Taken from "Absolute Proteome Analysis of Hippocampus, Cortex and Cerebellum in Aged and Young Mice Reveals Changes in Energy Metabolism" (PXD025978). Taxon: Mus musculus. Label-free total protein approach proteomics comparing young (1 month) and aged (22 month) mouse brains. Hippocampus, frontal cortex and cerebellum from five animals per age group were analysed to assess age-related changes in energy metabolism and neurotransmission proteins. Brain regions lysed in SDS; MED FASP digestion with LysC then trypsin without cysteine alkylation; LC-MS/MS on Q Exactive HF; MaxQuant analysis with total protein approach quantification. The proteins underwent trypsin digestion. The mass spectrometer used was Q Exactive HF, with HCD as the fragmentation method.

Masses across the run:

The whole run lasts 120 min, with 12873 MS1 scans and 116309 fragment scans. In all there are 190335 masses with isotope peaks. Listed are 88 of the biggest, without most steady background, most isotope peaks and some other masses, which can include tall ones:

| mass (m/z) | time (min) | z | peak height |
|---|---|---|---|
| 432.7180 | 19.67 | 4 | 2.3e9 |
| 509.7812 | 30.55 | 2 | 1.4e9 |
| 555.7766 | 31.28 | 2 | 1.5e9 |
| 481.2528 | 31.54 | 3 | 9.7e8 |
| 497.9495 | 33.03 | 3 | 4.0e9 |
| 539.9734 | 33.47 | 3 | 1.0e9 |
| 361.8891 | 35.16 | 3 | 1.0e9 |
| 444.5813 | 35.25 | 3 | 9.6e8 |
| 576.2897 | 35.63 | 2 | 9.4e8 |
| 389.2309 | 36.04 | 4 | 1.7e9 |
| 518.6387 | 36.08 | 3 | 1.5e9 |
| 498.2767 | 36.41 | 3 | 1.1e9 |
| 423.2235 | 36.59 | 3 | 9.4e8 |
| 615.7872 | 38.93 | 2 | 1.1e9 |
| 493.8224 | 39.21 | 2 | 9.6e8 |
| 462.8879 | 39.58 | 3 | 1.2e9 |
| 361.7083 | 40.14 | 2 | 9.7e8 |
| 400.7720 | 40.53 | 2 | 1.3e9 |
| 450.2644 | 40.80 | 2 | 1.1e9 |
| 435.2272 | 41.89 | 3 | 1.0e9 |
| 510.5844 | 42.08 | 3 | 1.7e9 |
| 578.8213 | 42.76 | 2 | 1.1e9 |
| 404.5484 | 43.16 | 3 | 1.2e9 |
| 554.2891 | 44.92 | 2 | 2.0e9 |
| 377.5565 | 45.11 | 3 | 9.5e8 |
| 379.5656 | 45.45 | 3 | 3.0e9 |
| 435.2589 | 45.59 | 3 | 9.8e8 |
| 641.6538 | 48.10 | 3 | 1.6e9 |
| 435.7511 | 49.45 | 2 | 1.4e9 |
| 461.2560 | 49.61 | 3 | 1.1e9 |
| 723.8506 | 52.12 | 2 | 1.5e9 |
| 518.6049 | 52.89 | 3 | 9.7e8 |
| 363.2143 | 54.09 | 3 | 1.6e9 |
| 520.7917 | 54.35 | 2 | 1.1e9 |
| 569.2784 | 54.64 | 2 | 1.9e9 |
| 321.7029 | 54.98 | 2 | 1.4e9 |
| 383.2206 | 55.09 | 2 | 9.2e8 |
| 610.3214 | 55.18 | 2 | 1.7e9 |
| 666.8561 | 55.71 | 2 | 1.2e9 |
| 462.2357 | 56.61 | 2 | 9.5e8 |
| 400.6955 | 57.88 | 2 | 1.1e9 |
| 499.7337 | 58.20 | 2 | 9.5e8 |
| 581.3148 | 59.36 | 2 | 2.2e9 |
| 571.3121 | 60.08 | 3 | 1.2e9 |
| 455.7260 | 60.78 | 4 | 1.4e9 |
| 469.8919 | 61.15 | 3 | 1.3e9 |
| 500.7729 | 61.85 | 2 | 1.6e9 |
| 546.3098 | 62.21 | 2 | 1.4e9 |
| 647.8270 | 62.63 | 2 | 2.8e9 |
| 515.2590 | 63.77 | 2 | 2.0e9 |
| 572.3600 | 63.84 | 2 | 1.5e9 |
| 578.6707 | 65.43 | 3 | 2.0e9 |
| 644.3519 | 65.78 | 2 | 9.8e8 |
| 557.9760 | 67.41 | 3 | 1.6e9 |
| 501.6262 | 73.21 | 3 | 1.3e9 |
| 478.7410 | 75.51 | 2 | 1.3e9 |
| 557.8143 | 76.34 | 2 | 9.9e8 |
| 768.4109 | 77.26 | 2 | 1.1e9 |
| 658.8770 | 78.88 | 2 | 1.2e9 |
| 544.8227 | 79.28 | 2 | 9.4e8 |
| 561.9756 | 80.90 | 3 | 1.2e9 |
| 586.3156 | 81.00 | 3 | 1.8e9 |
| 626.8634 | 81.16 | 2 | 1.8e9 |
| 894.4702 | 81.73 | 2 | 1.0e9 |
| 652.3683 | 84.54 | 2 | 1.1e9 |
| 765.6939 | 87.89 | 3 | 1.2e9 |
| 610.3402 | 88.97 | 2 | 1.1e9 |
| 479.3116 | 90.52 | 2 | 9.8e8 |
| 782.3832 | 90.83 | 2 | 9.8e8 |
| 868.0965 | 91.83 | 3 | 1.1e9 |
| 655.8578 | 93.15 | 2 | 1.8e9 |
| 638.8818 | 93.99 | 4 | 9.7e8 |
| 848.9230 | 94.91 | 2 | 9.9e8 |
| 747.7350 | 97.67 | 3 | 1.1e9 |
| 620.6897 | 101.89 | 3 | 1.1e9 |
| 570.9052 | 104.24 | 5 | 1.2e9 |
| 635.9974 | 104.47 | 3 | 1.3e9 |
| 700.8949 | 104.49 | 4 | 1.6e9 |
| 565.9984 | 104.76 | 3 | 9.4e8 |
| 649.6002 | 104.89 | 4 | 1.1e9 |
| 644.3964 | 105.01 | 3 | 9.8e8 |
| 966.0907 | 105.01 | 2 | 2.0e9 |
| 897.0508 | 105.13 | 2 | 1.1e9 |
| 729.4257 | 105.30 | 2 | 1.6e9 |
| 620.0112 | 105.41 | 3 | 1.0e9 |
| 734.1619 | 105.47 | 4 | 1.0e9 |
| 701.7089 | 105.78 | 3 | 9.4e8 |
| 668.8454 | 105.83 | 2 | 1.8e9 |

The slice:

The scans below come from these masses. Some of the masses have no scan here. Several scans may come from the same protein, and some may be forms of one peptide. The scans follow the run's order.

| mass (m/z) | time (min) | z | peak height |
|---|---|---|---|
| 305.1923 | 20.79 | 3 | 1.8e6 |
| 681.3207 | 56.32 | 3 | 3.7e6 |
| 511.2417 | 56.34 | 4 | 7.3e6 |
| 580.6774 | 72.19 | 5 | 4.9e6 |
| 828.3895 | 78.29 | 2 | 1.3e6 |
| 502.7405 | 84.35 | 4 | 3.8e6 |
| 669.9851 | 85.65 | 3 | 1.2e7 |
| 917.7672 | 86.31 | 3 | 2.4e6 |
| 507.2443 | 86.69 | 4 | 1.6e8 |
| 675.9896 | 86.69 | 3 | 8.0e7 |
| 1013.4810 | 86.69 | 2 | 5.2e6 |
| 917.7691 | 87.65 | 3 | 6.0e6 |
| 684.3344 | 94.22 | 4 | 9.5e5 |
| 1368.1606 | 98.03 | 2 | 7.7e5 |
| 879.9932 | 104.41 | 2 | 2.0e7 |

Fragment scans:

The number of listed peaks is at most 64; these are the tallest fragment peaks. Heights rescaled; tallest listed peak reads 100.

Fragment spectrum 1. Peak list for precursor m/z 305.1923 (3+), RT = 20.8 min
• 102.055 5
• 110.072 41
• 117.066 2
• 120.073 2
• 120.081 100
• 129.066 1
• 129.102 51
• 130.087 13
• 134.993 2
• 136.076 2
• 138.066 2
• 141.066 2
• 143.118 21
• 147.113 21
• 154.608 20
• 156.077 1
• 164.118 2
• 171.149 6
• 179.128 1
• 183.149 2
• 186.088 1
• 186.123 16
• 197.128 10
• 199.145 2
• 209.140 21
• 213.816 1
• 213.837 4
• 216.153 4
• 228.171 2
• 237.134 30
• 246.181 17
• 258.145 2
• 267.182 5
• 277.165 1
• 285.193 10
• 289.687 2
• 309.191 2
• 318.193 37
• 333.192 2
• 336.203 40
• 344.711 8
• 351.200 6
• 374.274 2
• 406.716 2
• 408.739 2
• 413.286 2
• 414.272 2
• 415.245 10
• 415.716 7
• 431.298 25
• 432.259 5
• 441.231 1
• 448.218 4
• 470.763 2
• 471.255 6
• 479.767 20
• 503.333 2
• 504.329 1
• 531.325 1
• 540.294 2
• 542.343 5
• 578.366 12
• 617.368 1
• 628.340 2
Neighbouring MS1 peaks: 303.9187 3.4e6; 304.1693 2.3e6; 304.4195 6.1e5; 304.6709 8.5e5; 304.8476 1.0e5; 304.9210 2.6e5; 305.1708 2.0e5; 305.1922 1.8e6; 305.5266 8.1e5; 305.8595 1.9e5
Explained peaks:
147.11	y1
246.18	y2
374.27	y3
431.30	y4
216.15	y4(2+)
578.37	y5
289.69	y5(2+)
237.13	b2
336.20	b3
540.29	b5
129.10	y1-H2O
130.09	y1-NH3
228.17	y2-H2O
179.13	y3-NH3(2+)
413.29	y4-H2O
414.27	y4-NH3
318.19	b3-H2O
209.14	a2
171.15	VV-CO internal
186.12	GK internal
199.15	VV internal
285.19	GKV internal
333.19	FGK internal
432.26	VFGK internal
110.07	immonium H
120.08	immonium F
Top hit: HVVFGKVK
How sure: high
Other candidates: none found

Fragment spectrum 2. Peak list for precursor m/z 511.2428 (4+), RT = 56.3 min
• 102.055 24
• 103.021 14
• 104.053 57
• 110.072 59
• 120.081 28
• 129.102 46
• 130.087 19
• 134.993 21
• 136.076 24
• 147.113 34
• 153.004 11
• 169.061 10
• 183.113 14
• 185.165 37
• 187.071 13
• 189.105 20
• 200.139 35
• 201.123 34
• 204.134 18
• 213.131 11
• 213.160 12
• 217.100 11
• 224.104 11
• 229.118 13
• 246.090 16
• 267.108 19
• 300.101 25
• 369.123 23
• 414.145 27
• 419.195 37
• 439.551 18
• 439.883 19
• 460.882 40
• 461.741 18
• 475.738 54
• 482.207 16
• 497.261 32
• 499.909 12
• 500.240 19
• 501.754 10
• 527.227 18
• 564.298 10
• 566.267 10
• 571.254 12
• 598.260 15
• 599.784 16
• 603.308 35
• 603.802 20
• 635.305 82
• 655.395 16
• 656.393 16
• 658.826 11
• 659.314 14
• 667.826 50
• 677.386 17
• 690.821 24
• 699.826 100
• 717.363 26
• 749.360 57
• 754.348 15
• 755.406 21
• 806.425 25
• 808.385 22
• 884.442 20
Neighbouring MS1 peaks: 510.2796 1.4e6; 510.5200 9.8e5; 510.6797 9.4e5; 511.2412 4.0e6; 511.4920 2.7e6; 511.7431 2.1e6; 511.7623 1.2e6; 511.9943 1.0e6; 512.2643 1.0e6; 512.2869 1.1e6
Explained peaks:
147.11	y1
204.13	y2
599.78	y10(2+)
635.31	y11(2+)
699.83	y12(2+)
749.36	y13(2+)
499.91	y13(3+)
187.07	b2
129.10	y1-H2O
130.09	y1-NH3
603.31	y11-CH4SO(2+)
667.83	y12-CH4SO(2+)
690.82	y12-H2O(2+)
717.36	y13-CH4SO(2+)
169.06	b2-H2O
300.10	b3-H2O
414.15	b4-H2O
527.23	b5-H2O
102.06	a1
104.05	immonium M
120.08	immonium F
500.24	y13(3+) iso1
Top hit: EGMNIVEAM(ox)ERFGSRN(deam)GK
How sure: fairly high
Other candidates: none found

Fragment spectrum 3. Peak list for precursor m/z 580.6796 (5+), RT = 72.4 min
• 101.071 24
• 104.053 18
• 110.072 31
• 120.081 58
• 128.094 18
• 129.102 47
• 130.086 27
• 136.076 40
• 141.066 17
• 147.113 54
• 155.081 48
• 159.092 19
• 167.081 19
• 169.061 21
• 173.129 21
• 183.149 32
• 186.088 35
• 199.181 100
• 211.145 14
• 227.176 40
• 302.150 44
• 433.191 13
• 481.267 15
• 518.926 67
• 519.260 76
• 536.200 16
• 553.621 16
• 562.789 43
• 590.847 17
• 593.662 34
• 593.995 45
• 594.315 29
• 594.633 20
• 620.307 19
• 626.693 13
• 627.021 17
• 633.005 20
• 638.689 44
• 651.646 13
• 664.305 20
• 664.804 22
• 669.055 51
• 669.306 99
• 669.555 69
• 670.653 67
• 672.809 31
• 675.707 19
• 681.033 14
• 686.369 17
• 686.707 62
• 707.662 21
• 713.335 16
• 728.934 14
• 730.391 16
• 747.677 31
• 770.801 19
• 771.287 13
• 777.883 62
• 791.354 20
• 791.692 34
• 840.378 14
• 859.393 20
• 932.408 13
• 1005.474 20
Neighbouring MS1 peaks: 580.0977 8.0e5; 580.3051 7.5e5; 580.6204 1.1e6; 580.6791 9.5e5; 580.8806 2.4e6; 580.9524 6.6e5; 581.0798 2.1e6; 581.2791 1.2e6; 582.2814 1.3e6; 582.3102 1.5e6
Explained peaks:
147.11	y1
562.79	y11(2+)
620.31	y12(2+)
651.65	y18(3+)
1005.47	y19(2+)
670.65	y19(3+)
713.34	y20(3+)
747.68	y21(3+)
791.35	y22(3+)
840.38	y23(3+)
859.39	y24(3+)
227.18	b2
664.31	b19(3+)
129.10	y1-H2O
130.09	y1-NH3
199.18	a2
302.15	PGF internal
433.19	PGFM internal
536.20	PGFMC internal
101.07	immonium Q
104.05	immonium M
110.07	immonium H
120.08	immonium F
136.08	immonium Y
791.69	y22(3+) iso1
Top hit: IIPGFMCQGGDFTRHN(deam)GTGGRSIYGEK
How sure: medium
Other candidates: none found

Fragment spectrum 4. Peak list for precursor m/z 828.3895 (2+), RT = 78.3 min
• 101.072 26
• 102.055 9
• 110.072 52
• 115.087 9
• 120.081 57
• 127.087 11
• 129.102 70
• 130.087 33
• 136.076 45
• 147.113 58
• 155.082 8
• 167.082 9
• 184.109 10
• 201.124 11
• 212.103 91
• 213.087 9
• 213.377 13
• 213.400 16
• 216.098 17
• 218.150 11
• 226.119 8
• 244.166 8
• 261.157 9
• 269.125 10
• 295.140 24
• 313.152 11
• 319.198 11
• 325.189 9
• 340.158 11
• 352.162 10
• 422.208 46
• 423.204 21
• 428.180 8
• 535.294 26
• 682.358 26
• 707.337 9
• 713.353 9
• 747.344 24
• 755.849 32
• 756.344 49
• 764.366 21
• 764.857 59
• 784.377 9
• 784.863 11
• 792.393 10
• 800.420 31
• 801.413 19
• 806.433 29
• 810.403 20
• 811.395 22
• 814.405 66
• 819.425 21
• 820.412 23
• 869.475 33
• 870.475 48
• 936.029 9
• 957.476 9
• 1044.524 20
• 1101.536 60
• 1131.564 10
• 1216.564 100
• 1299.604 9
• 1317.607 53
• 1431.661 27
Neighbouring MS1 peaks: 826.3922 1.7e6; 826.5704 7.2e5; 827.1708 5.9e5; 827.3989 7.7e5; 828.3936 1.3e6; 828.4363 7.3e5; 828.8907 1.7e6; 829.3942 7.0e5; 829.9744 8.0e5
Explained peaks:
147.11	y1
218.15	y2
319.20	y3
422.21	y4
535.29	y5
682.36	y6
957.48	y8
1044.52	y9
1101.54	y10
764.37	y14(2+)
226.12	b3
340.16	b4
129.10	y1-H2O
130.09	y1-NH3
201.12	y2-NH3
1299.60	y12-NH3
707.34	y13-NH3(2+)
755.85	y14-NH3(2+)
784.38	y15-NH3(2+)
423.20	b5-H2O
1216.56	b12-H2O
101.07	a2
269.13	GPN internal
295.14	PNT-H2O internal
313.15	PNT internal
120.08	immonium F
756.34	y14-NH3(2+) iso1
Top hit: AGPNTNGSQFFICTAK
How sure: fairly high
Other candidates: none found

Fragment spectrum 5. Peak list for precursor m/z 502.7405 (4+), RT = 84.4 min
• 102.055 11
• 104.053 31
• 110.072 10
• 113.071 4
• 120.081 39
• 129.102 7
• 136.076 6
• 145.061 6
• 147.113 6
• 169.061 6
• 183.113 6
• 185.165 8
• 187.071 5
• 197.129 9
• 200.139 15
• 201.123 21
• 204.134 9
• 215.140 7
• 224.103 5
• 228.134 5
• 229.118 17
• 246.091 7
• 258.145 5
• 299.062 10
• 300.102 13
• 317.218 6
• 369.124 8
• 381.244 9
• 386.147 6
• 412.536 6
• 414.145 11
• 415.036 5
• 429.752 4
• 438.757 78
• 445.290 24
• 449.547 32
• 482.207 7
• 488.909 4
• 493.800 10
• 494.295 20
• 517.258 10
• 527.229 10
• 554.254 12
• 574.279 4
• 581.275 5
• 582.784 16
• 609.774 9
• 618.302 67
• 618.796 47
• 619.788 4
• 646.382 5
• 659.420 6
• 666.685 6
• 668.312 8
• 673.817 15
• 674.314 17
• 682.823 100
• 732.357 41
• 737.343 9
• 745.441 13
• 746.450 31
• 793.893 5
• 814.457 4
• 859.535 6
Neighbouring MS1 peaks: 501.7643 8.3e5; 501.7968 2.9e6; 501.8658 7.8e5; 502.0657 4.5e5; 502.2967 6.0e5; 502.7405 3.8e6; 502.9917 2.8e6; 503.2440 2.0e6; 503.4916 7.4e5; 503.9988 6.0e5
Explained peaks:
147.11	y1
204.13	y2
517.26	y9(2+)
582.78	y10(2+)
618.30	y11(2+)
412.54	y11(3+)
682.82	y12(2+)
732.36	y13(2+)
187.07	b2
129.10	y1-H2O
673.82	y12-H2O(2+)
674.31	y12-NH3(2+)
169.06	b2-H2O
300.10	b3-H2O
414.15	b4-H2O
527.23	b5-H2O
102.06	a1
145.06	GS internal
200.14	NI-CO internal
201.12	VE-CO internal
228.13	NI internal
229.12	VE internal
246.09	MN internal
104.05	immonium M
120.08	immonium F
Top hit: EGMNIVEAMERFGSRN(-nh3)GK
How sure: very low
Other candidates: none found

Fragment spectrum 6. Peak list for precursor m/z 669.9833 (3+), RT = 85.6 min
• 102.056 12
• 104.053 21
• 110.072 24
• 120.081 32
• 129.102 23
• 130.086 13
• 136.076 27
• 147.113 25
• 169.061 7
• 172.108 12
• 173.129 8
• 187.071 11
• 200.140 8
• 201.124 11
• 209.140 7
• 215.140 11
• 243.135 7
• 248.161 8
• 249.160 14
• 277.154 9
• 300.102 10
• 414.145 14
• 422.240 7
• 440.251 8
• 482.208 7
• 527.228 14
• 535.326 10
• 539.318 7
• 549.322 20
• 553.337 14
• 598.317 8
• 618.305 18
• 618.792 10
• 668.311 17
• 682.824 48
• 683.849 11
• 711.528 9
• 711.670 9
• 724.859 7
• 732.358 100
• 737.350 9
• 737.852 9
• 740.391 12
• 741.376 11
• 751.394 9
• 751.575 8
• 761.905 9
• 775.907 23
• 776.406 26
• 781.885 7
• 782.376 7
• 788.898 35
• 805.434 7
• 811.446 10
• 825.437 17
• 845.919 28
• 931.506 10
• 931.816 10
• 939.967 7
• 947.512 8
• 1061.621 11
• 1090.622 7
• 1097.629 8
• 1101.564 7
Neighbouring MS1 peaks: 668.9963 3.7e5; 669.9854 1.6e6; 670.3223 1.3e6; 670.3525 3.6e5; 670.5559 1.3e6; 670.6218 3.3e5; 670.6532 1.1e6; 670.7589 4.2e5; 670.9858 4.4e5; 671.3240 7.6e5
Explained peaks:
147.11	y1
618.31	y11(2+)
682.82	y12(2+)
732.36	y13(2+)
788.90	y14(2+)
845.92	y15(2+)
187.07	b2
129.10	y1-H2O
130.09	y1-NH3
169.06	b2-H2O
300.10	b3-H2O
414.15	b4-H2O
527.23	b5-H2O
102.06	a1
104.05	immonium M
120.08	immonium F
Top hit: EGMNIVEAMERFGSRN(-nh3)GK
How sure: very low
Other candidates: none found

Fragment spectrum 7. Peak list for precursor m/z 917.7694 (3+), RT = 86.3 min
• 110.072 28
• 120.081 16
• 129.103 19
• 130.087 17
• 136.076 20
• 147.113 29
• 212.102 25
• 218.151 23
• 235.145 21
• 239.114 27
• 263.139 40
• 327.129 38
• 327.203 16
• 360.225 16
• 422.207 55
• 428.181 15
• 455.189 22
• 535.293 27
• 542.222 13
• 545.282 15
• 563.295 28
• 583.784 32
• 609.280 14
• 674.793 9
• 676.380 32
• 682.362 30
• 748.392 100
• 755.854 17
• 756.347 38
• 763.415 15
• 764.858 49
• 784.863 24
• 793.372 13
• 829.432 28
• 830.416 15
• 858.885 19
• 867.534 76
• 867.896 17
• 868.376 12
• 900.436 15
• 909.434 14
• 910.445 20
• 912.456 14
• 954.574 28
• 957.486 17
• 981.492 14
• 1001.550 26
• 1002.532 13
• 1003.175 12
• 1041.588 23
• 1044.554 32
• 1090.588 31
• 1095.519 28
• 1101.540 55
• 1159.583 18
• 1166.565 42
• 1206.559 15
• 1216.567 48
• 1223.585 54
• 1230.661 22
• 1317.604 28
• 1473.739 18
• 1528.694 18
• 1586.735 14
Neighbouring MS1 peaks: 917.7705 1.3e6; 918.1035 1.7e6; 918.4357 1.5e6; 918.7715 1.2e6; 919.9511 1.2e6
Against scan 4, this peptide measures about 1095.52 Da heavier. Recurring here: scan 4's y1, y2, y4, y5, y6, y8 and y10.
Explained peaks:
147.11	y1
218.15	y2
422.21	y4
535.29	y5
682.36	y6
829.43	y7
957.49	y8
1101.54	y10
1216.57	y11
1317.60	y12
1528.69	y14
764.86	y14(2+)
793.37	y15(2+)
239.11	b2
563.30	b6
676.38	b7
763.42	b8
910.45	b9
981.49	b10
1095.52	b11
1166.57	b12
583.78	b12(2+)
1223.59	b13
129.10	y1-H2O
130.09	y1-NH3
755.85	y14-H2O(2+)
756.35	y14-NH3(2+)
784.86	y15-NH3(2+)
545.28	b6-H2O
1159.58	b13-CH4SO
1206.56	b13-NH3
212.10	PN internal
428.18	PNTN(deam) internal
110.07	immonium H
120.08	immonium F
Top hit: HTGPGILSM(ox)ANAGPNTN(deam)GSQFFICTAK
How sure: high
Other candidates: none found

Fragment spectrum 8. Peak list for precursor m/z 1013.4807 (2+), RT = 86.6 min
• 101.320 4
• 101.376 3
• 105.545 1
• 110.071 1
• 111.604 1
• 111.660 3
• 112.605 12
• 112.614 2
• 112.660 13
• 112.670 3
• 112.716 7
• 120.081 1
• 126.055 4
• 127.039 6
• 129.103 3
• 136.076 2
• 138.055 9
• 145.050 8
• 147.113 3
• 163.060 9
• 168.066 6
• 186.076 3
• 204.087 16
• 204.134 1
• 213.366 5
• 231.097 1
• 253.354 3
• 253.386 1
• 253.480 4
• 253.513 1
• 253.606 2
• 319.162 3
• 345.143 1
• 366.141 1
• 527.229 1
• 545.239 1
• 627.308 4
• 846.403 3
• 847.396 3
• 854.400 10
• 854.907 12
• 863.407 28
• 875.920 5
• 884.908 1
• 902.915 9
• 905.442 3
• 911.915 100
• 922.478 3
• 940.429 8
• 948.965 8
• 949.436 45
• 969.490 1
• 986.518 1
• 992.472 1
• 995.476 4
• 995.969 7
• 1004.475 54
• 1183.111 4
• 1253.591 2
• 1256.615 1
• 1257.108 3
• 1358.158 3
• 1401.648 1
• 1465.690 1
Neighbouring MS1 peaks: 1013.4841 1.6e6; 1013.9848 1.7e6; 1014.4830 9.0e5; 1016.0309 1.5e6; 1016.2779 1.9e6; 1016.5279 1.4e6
Against scan 2, this peptide measures about 16.00 Da lighter. Recurring here: that scan's y1 and y2. Moved by the same mass, divided by the ion's charge: that scan's y11(2+) to 627.31.
Explained peaks:
147.11	y1
204.13	y2
319.16	y3
922.48	y8
627.31	y11(2+)
948.97	y17(2+)
545.24	b5
854.40	b15(2+)
911.92	b16(2+)
940.43	b17(2+)
129.10	y1-H2O
846.40	y15-NH3(2+)
527.23	b5-H2O
902.92	b16-H2O(2+)
1004.48	precursor-H2O(2+)
120.08	immonium F
854.91	b15(2+) iso1
Top hit: EGMNIVEAMERFGSRN(deam)GK
How sure: fairly high
Other candidates: none found

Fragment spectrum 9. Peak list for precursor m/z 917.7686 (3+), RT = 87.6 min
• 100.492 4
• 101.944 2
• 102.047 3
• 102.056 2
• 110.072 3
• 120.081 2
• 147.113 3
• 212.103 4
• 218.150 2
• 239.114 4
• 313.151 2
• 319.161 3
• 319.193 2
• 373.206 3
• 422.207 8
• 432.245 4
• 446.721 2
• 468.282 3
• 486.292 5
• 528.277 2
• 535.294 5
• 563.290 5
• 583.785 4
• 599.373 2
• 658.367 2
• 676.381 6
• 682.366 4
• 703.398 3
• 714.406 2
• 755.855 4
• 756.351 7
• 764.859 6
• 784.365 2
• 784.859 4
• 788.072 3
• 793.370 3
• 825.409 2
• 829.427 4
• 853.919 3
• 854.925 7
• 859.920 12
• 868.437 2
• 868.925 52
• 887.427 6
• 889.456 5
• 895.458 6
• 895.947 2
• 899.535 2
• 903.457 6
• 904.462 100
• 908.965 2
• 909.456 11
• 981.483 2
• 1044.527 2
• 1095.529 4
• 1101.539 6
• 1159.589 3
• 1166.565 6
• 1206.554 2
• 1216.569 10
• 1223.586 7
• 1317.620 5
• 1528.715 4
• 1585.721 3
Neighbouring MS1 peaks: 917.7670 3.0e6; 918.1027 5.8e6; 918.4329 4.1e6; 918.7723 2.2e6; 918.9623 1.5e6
The same precursor as scan 7. Recurring here: scan 7's y6, y7, y10, y11, y12, y14, y14(2+) and y15(2+).
Explained peaks:
147.11	y1
218.15	y2
422.21	y4
535.29	y5
682.37	y6
829.43	y7
1044.53	y9
1101.54	y10
1216.57	y11
1317.62	y12
1528.72	y14
764.86	y14(2+)
1585.72	y15
793.37	y15(2+)
239.11	b2
563.29	b6
676.38	b7
981.48	b10
1095.53	b11
1166.57	b12
583.79	b12(2+)
1223.59	b13
755.86	y14-H2O(2+)
756.35	y14-NH3(2+)
784.37	y15-H2O(2+)
784.86	y15-NH3(2+)
658.37	b7-H2O
373.21	b8-H2O(2+)
446.72	b9-H2O(2+)
1159.59	b13-CH4SO
1206.55	b13-NH3
212.10	GPG internal
313.15	PNT internal
468.28	PGILS internal
110.07	immonium H
120.08	immonium F
Top hit: HTGPGILSM(ox)ANAGPNTN(deam)GSQFFICTAK
How sure: high
Other candidates: none found

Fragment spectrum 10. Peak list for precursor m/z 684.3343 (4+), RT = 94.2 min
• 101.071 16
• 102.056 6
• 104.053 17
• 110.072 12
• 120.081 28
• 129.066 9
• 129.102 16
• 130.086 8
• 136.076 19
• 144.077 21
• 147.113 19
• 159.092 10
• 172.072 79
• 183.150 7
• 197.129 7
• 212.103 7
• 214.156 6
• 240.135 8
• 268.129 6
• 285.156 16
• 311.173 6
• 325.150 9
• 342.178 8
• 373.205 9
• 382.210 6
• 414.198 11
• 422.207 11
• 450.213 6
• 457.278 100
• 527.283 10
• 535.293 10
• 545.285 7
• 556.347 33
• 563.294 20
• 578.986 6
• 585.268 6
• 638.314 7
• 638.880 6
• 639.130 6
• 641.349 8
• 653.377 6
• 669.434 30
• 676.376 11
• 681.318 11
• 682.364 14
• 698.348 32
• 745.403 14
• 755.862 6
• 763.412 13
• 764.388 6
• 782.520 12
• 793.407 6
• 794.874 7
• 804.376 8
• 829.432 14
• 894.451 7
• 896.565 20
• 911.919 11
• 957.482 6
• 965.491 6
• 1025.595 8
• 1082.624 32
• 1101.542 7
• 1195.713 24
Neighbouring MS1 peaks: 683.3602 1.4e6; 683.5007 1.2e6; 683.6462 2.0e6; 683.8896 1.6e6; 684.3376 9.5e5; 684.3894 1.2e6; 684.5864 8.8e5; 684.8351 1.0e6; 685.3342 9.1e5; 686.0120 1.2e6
Relative to scan 4, this peptide measures about 1078.54 Da heavier. Shared peaks include that scan's y1, y4, y5, y6, y8 and y10.
Explained peaks:
147.11	y1
422.21	y4
535.29	y5
682.36	y6
829.43	y7
957.48	y8
1101.54	y10
450.21	b5
563.29	b6
676.38	b7
763.41	b8
382.21	b8(2+)
894.45	b9
965.49	b10
129.10	y1-H2O
130.09	y1-NH3
755.86	y14-NH3(2+)
545.29	b6-H2O
745.40	b8-H2O
373.21	b8-H2O(2+)
212.10	GPG internal
101.07	immonium Q
104.05	immonium M
110.07	immonium H
120.08	immonium F
Top hit: HTGPGILSMANAGPNTNGSQFFICTAK
How sure: high
Other candidates: none found

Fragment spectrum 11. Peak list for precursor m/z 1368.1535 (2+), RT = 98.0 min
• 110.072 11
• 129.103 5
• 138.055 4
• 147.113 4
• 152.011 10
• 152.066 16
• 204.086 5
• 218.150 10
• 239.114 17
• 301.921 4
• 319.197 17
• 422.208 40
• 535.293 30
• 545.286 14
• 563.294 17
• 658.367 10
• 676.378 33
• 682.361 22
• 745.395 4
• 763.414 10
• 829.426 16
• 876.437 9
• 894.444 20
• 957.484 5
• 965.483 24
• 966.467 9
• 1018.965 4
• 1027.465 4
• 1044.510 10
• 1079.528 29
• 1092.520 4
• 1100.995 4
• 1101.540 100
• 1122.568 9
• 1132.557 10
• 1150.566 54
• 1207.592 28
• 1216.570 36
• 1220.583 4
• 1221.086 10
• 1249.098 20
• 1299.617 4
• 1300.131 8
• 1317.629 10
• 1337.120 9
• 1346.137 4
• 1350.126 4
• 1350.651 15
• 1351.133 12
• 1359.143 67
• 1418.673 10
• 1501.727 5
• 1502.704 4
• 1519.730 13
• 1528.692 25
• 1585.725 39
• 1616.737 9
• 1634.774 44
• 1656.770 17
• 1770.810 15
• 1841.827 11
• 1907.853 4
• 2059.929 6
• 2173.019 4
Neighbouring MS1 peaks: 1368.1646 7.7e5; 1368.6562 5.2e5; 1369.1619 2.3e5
Relative to scan 10, the neutral mass is about 0.98 Da heavier. Shared peaks include scan 10's b10, y1, y4, y5, y6, y7, y8 and y10.
Explained peaks:
147.11	y1
218.15	y2
319.20	y3
422.21	y4
535.29	y5
682.36	y6
829.43	y7
957.48	y8
1044.51	y9
1101.54	y10
1216.57	y11
1317.63	y12
1528.69	y14
1585.73	y15
1656.77	y16
1770.81	y17
1841.83	y18
2059.93	y20
2173.02	y21
1220.58	y24(2+)
1249.10	y25(2+)
1299.62	y26(2+)
239.11	b2
563.29	b6
676.38	b7
763.41	b8
894.44	b9
965.48	b10
1079.53	b11
1150.57	b12
1207.59	b13
1418.67	b15
1519.73	b16
1634.77	b17
1027.47	b21(2+)
1101.00	b22(2+)
129.10	y1-H2O
545.29	b6-H2O
658.37	b7-H2O
745.40	b8-H2O
876.44	b9-H2O
1132.56	b12-H2O
1501.73	b16-H2O
1502.70	b16-NH3
1616.74	b17-H2O
1018.97	b21-NH3(2+)
1122.57	a12
1359.14	precursor-H2O(2+)
110.07	immonium H
1221.09	y24(2+) iso1
Top hit: HTGPGILSMANAGPNTN(deam)GSQFFICTAK
How sure: high
Other candidates: none found

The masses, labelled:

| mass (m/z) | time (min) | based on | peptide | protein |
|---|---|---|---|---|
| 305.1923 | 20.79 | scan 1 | HVVFGKVK | Ppia |
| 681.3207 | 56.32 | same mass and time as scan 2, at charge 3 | EGMNIVEAM(ox)ERFGSRN(deam)GK | Ppia |
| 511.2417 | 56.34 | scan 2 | EGMNIVEAM(ox)ERFGSRN(deam)GK | Ppia |
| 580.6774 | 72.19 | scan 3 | IIPGFMCQGGDFTRHN(deam)GTGGRSIYGEK (uncertain) | Ppia, if the peptide is right |
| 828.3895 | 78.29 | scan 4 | AGPNTNGSQFFICTAK | Ppia |
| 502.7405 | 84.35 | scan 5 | EGMNIVEAMERFGSRN(-nh3)GK (only a guess) | Ppia, if the peptide is right |
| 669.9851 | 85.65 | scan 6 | EGMNIVEAMERFGSRN(-nh3)GK (only a guess) | Ppia, if the peptide is right |
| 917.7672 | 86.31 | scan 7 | HTGPGILSM(ox)ANAGPNTN(deam)GSQFFICTAK | Ppia |
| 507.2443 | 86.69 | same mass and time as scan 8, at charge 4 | EGMNIVEAMERFGSRN(deam)GK | Ppia |
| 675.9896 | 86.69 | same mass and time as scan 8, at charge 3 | EGMNIVEAMERFGSRN(deam)GK | Ppia |
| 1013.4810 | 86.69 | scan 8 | EGMNIVEAMERFGSRN(deam)GK | Ppia |
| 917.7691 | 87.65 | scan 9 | HTGPGILSM(ox)ANAGPNTN(deam)GSQFFICTAK | Ppia |
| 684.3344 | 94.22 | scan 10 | HTGPGILSMANAGPNTNGSQFFICTAK | Ppia |
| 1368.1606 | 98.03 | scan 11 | HTGPGILSMANAGPNTN(deam)GSQFFICTAK | Ppia |
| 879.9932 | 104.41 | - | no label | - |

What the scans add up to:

- Scans 1, 2, 4, 7, 8, 9, 10 and 11: 4 peptides of Peptidyl-prolyl cis-trans isomerase A (Ppia, P17742). These scans cover residues 92-118 and 126-151 of its 164 residues. Scans 3, 5 and 6 may belong here too.